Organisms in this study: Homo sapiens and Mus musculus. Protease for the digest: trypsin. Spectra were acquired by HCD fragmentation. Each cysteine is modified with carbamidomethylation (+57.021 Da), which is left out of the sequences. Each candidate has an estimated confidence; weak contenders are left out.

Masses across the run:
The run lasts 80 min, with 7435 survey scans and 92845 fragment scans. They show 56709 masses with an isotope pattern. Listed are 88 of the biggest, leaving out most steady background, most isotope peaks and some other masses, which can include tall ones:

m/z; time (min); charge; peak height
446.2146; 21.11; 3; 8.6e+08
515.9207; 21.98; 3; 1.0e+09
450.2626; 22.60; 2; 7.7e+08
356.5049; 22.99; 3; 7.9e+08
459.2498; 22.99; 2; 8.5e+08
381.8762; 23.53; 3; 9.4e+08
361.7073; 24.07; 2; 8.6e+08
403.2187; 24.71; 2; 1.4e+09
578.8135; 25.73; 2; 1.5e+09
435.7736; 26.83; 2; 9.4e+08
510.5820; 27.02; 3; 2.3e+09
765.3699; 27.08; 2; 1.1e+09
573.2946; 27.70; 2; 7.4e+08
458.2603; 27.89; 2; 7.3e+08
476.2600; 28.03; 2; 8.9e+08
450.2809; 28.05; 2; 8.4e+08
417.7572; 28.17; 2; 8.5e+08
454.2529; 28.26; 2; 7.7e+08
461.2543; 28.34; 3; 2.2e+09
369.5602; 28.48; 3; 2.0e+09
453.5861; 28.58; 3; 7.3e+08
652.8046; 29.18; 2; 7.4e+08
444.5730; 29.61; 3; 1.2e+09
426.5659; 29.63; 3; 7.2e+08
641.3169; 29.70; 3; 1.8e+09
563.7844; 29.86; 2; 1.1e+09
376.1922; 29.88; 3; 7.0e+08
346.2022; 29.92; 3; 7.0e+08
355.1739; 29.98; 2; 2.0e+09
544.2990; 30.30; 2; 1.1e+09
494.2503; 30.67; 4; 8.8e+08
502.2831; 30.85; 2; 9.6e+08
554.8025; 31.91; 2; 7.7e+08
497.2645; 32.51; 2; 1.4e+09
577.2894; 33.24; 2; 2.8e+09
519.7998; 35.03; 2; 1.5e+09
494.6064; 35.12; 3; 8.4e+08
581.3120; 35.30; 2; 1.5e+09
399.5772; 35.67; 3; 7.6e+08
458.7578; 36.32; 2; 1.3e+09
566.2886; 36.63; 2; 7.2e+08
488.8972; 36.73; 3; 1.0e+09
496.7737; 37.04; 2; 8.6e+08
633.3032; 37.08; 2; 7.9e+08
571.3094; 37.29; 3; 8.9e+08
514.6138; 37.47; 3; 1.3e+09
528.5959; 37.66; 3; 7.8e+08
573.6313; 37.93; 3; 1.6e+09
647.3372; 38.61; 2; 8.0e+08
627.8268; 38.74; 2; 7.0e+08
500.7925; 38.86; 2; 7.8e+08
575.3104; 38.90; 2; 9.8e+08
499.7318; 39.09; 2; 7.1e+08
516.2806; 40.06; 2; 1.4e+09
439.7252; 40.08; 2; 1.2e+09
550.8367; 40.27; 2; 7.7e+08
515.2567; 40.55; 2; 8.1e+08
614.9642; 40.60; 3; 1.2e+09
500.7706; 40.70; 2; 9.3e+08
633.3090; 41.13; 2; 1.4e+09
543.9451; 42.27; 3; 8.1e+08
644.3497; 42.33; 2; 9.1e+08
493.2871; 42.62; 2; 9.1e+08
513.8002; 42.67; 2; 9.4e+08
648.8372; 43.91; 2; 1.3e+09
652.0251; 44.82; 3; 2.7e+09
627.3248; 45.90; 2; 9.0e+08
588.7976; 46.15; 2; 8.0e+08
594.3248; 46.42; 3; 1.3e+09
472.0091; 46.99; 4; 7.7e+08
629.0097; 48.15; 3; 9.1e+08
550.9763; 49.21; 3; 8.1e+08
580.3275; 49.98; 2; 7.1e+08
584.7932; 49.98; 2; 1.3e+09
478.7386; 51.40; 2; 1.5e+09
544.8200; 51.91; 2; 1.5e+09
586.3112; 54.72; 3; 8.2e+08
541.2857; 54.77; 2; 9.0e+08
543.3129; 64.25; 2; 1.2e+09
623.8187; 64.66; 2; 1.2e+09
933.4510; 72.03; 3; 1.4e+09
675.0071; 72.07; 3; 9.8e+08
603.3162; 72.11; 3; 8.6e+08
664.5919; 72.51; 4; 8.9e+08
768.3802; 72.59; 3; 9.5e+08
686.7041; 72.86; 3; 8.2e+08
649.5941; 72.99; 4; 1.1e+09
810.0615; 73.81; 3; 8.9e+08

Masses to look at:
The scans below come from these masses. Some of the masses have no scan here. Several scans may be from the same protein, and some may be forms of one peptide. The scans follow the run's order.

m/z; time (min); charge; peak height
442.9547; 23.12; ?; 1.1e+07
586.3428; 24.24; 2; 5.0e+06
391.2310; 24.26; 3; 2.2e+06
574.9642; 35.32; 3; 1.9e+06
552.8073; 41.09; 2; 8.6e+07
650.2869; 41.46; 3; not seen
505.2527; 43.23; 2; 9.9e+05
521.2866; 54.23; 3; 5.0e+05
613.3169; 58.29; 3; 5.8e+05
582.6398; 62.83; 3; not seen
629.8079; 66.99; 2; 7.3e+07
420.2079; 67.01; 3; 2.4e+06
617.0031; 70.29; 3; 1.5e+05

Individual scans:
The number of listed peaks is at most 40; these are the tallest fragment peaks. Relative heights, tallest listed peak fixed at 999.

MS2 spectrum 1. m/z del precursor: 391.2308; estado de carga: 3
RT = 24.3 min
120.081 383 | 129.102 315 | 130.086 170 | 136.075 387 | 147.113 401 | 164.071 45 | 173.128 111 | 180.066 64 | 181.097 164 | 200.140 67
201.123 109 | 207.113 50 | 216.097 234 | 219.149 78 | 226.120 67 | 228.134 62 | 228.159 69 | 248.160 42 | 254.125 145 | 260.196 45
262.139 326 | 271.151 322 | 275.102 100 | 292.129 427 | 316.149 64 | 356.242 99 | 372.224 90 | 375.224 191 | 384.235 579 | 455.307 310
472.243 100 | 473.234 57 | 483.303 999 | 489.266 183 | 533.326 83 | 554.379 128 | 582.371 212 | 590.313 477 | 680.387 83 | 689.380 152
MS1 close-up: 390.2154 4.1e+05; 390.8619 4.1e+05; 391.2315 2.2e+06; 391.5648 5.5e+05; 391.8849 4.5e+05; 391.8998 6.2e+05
Identified fragments: 147.113 = y1, 262.139 = y2, 375.224 = y3, 489.266 = y4, 590.313 = y5, 689.380 = y6, 271.151 = b2, 384.235 = b3, 483.303 = b4, 582.371 = b5, 129.102 = y1-H2O, 130.086 = y1-NH3, 472.243 = y4-NH3, 254.125 = b2-NH3, 356.242 = a3, 455.307 = a4, 554.379 = a5, 173.128 = internal-VT-CO, 200.140 = internal-NL-CO, 201.123 = internal-VT, 216.097 = internal-TN, 228.134 = internal-NL
ID: NRLVVTNLDK [0.99]
From: Nck-associated protein 1 (Nckap1, P28660)

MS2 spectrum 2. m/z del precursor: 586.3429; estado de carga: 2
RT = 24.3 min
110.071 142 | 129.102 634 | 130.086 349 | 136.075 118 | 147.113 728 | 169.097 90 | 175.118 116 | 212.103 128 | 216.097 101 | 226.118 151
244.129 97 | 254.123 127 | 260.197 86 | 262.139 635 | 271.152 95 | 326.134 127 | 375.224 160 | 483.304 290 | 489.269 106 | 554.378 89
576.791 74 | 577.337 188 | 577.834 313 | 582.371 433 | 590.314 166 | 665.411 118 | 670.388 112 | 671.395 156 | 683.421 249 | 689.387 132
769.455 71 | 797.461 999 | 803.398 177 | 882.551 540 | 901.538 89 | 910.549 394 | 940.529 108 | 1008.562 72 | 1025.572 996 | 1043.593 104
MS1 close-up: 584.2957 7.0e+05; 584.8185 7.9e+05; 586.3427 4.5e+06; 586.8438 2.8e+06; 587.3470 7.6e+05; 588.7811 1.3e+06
Same neutral mass as scan 1, at another charge and at about the same time. Recurring here: that scan's b4, b5, y1, y2, y3, y4, y5 and y6.
Identified fragments: 147.113 = y1, 262.139 = y2, 375.224 = y3, 489.269 = y4, 590.314 = y5, 689.387 = y6, 901.538 = y8, 271.152 = b2, 483.304 = b4, 582.371 = b5, 683.421 = b6, 797.461 = b7, 910.549 = b8, 1025.572 = b9, 129.102 = y1-H2O, 130.086 = y1-NH3, 244.129 = y2-H2O, 254.123 = b2-NH3, 665.411 = b6-H2O, 554.378 = a5, 882.551 = a8, 577.337 = p-H2O^2+, 577.834 = p-NH3^2+, 216.097 = internal-TN
ID: NRLVVTNLDK [0.99]
From: Nck-associated protein 1 (Nckap1, P28660)

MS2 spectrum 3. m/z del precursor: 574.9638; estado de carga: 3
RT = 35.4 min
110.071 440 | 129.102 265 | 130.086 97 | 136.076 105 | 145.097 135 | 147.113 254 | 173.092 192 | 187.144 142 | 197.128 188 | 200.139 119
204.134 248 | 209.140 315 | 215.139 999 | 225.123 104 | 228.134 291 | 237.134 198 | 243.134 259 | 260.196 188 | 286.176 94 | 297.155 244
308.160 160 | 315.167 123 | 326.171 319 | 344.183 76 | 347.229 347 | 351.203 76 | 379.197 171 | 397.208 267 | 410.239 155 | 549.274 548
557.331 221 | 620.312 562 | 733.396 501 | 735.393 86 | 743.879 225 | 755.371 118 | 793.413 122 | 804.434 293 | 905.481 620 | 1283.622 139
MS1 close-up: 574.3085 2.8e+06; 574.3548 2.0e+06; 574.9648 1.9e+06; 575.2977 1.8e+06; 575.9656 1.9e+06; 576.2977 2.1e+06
Identified fragments: 147.113 = y1, 204.134 = y2, 743.879 = y13^2+, 793.413 = y14^2+, 237.134 = b2, 129.102 = y1-H2O, 130.086 = y1-NH3, 209.140 = a2, 110.071 = Imm-H, 136.076 = Imm-Y
ID: HVGYSYRLEIVSDGK [0.90]
From: Glutamate receptor 1 (Gria1, P23818)

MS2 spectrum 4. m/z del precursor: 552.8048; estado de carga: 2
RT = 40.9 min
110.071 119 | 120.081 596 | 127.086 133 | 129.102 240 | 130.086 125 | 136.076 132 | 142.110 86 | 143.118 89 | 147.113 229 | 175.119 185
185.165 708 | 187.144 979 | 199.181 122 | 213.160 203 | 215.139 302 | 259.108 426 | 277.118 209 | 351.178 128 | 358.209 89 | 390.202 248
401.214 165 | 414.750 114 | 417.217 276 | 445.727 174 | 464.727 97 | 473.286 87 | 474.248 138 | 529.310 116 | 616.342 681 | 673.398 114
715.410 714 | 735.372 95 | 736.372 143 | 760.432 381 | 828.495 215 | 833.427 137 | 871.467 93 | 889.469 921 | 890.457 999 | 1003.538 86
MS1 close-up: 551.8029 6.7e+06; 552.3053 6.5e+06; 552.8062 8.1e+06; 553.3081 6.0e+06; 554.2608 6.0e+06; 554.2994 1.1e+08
Identified fragments: 175.119 = y1, 401.214 = y3, 529.310 = y4, 616.342 = y5, 715.410 = y6, 358.209 = y6^2+, 828.495 = y7, 414.750 = y7^2+, 277.118 = b2, 390.202 = b3, 259.108 = b2-H2O, 120.081 = Imm-F
ID: (+42.01)-SFLVSKPER [0.99]
From: STE20-related kinase adapter protein alpha (Strada, Q3UUJ4)

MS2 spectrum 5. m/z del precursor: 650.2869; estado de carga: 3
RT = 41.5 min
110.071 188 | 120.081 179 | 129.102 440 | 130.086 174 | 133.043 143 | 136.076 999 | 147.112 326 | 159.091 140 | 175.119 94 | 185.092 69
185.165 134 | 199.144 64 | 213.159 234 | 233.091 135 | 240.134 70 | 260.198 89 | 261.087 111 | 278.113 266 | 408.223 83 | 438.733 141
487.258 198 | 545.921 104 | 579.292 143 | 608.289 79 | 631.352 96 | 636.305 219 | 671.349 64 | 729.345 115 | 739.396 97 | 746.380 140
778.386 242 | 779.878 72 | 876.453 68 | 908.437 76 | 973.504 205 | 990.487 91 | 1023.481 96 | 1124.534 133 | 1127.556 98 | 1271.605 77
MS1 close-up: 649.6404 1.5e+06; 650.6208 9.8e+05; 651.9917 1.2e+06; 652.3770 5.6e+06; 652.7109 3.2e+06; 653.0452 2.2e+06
Identified fragments: 147.112 = y1, 631.352 = y5, 1023.481 = y8, 1124.534 = y9, 1271.605 = y10, 636.305 = y10^2+, 729.345 = y11^2+, 779.878 = y12^2+, 129.102 = y1-H2O, 130.086 = y1-NH3, 278.113 = internal-NY, 120.081 = Imm-F, 133.043 = Imm-C(cam), 136.076 = Imm-Y, 159.091 = Imm-W
ID: ETCTWFTDNYEQARK [0.99]
From: GDP-L-fucose synthase (Gfus, P23591)

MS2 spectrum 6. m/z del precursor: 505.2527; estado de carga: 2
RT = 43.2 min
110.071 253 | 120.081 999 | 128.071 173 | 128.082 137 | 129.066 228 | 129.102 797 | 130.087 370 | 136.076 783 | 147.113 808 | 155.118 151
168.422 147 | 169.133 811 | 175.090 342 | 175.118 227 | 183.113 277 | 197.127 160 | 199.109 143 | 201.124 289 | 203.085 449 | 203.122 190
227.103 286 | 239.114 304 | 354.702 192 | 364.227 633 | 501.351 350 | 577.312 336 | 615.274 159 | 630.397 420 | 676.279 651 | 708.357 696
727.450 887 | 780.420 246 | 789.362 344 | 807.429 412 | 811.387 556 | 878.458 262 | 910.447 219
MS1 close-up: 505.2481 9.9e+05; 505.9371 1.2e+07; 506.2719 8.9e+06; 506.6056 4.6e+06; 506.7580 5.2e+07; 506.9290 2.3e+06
Identified fragments: 175.118 = y1, 577.312 = y5, 708.357 = y6, 807.429 = y7, 878.458 = y8, 203.085 = b2, 175.090 = a2
ID: MAVMAMVTR [0.95]
From: 5'-deoxynucleotidase HDDC2 (Hddc2, Q3SXD3)
Likely interfering peptide: KMWDDLPEVVRK, charge 3, m/z 505.94; its peaks: 147.113 = y1, 501.351 = y4, 630.397 = y5, 676.279 = b5, 727.450 = y6, 789.362 = b6

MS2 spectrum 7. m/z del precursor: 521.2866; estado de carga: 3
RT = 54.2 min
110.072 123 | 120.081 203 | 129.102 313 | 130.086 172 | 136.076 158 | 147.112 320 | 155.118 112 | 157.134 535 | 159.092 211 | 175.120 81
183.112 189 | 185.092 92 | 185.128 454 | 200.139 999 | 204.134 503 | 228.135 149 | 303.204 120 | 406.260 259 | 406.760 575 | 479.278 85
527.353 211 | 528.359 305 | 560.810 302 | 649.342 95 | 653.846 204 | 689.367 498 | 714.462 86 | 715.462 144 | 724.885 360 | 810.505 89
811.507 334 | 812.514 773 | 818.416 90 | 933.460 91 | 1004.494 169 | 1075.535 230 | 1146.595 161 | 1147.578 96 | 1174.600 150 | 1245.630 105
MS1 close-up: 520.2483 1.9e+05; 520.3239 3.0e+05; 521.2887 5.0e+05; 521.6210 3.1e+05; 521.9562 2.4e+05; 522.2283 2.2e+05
Identified fragments: 147.112 = y1, 204.134 = y2, 303.204 = y3, 479.278 = y9^2+, 560.810 = y10^2+, 653.846 = y11^2+, 689.367 = y12^2+, 724.885 = y13^2+, 185.128 = b2, 129.102 = y1-H2O, 130.086 = y1-NH3, 157.134 = a2, 228.135 = internal-AVG, 136.076 = Imm-Y, 159.092 = Imm-W
ID: LAAWYQRVEAAVGK [0.99]
From: Glutathione S-transferase theta-1 (Gstt1, Q64471)

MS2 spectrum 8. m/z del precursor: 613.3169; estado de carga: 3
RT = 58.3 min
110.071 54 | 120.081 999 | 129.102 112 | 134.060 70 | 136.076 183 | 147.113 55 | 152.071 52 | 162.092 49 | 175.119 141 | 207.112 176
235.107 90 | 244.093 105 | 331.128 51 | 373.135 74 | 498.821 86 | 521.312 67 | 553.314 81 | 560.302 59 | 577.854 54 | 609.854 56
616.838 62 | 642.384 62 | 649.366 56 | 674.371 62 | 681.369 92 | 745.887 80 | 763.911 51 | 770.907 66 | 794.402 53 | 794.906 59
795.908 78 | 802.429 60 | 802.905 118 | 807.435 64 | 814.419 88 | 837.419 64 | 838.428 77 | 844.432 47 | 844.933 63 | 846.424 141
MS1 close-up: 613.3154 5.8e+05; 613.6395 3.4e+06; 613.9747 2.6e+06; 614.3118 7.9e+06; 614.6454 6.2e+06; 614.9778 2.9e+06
Identified fragments: 175.119 = y1, 553.314 = y10^2+, 609.854 = y11^2+, 674.371 = y12^2+, 521.312 = y10-CH4SO^2+, 577.854 = y11-CH4SO^2+, 136.076 = Imm-Y
ID: YTPEEIAM(+15.99)ATVTALRR [0.75]; something unlisted [0.25]
From: Fructose-bisphosphate aldolase C (ALDOC, P09972, Homo sapiens), if the peptide is right

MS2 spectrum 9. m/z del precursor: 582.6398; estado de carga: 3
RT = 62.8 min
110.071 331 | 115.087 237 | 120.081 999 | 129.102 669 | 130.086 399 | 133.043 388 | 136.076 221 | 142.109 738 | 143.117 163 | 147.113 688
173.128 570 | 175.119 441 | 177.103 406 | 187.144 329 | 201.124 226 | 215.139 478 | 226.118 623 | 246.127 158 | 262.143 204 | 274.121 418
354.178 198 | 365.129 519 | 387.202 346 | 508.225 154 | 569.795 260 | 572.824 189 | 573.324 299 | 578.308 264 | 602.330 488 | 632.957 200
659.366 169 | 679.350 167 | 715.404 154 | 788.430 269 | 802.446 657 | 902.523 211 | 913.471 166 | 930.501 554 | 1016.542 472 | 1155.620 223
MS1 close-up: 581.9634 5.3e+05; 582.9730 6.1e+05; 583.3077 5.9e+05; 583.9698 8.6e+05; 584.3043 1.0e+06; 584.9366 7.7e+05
Identified fragments: 175.119 = y1, 602.330 = y5, 715.404 = y6, 802.446 = y7, 930.501 = y8, 1155.620 = y10, 578.308 = y10^2+, 365.129 = b3, 913.471 = y8-NH3, 569.795 = y10-NH3^2+, 177.103 = a2, 354.178 = internal-PQQ, 120.081 = Imm-F, 133.043 = Imm-C(cam)
ID: GFCLIPQQSINEAIR [0.99]
From: Glutamate receptor 1 (Gria1, P23818)

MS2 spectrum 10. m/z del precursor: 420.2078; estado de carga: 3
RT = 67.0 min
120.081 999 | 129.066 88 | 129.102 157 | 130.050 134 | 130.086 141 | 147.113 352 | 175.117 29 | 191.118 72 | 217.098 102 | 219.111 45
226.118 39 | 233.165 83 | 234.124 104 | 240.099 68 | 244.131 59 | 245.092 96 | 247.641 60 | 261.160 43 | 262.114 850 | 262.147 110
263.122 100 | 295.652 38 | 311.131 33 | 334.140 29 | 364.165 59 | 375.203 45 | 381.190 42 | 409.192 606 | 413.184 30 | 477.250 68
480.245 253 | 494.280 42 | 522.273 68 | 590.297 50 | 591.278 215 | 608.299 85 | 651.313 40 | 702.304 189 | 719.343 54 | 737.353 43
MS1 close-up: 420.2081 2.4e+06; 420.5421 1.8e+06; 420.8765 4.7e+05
Identified fragments: 147.113 = y1, 480.245 = y4, 608.299 = y5, 737.353 = y6, 262.114 = b2, 409.192 = b3, 522.273 = b4, 651.313 = b5, 129.102 = y1-H2O, 130.086 = y1-NH3, 244.131 = y2-H2O, 590.297 = y5-H2O, 591.278 = y5-NH3, 295.652 = y5-H2O^2+, 719.343 = y6-H2O, 245.092 = b2-NH3, 234.124 = a2, 381.190 = a3, 191.118 = internal-AF-CO, 219.111 = internal-AF, 233.165 = internal-FL-CO, 261.160 = internal-FL, 334.140 = internal-AFD, 375.203 = internal-NFL, 120.081 = Imm-F
ID: FNFLEQAFDK [0.99]
From: BTB/POZ domain-containing protein KCTD12 (Kctd12, Q6WVG3)

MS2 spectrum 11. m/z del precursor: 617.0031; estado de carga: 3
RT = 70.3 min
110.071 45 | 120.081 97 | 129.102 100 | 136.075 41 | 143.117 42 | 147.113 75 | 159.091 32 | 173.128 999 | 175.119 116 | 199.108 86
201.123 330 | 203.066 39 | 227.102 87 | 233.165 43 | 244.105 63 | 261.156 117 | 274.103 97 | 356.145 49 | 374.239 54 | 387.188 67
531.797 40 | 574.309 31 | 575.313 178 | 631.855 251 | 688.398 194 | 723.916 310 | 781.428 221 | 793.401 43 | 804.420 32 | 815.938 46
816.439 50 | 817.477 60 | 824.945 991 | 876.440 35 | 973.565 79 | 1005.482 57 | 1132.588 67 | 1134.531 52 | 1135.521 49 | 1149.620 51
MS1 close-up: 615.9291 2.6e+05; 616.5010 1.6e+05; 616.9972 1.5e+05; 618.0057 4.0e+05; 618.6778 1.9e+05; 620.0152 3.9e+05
Identified fragments: 175.119 = y1, 531.797 = y8^2+, 1149.620 = y9, 575.313 = y9^2+, 631.855 = y10^2+, 688.398 = y11^2+, 723.916 = y12^2+, 781.428 = y13^2+, 824.945 = y14^2+, 201.123 = b2, 574.309 = y4-NH3, 804.420 = y6-NH3, 1132.588 = y9-NH3, 815.938 = y14-H2O^2+, 816.439 = y14-NH3^2+, 173.128 = a2, 203.066 = internal-SD, 274.103 = internal-SDA, 387.188 = internal-LSDA, 136.075 = Imm-Y
ID: SLSDALISLQMVYPRR [0.99]
From: Nck-associated protein 1 (Nckap1, P28660)

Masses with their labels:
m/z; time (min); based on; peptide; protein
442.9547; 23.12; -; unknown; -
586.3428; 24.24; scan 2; NRLVVTNLDK; Nckap1
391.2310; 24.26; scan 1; NRLVVTNLDK; Nckap1
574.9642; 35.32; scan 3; HVGYSYRLEIVSDGK; Gria1
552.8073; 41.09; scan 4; (+42.01)-SFLVSKPER; Strada
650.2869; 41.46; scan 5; ETCTWFTDNYEQARK; Gfus
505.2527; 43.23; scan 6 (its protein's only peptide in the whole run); MAVMAMVTR; Hddc2 (rests on one peptide)
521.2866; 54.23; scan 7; LAAWYQRVEAAVGK; Gstt1
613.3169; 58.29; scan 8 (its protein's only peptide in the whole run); YTPEEIAM(+15.99)ATVTALRR (uncertain); ALDOC, if the peptide is right (rests on one peptide)
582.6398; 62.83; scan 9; GFCLIPQQSINEAIR; Gria1
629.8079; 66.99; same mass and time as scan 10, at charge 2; FNFLEQAFDK; Kctd12
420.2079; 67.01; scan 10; FNFLEQAFDK; Kctd12
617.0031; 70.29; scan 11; SLSDALISLQMVYPRR; Nckap1

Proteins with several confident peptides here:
- Scans 1, 2 and 11: 2 peptides of Nck-associated protein 1 (Nckap1, P28660). These scans cover residues 202-217 and 668-677 of its 1128 residues.
- Scans 3 and 9: 2 peptides of Glutamate receptor 1 (Gria1, P23818). These scans cover residues 449-463 and 841-855 of its 907 residues.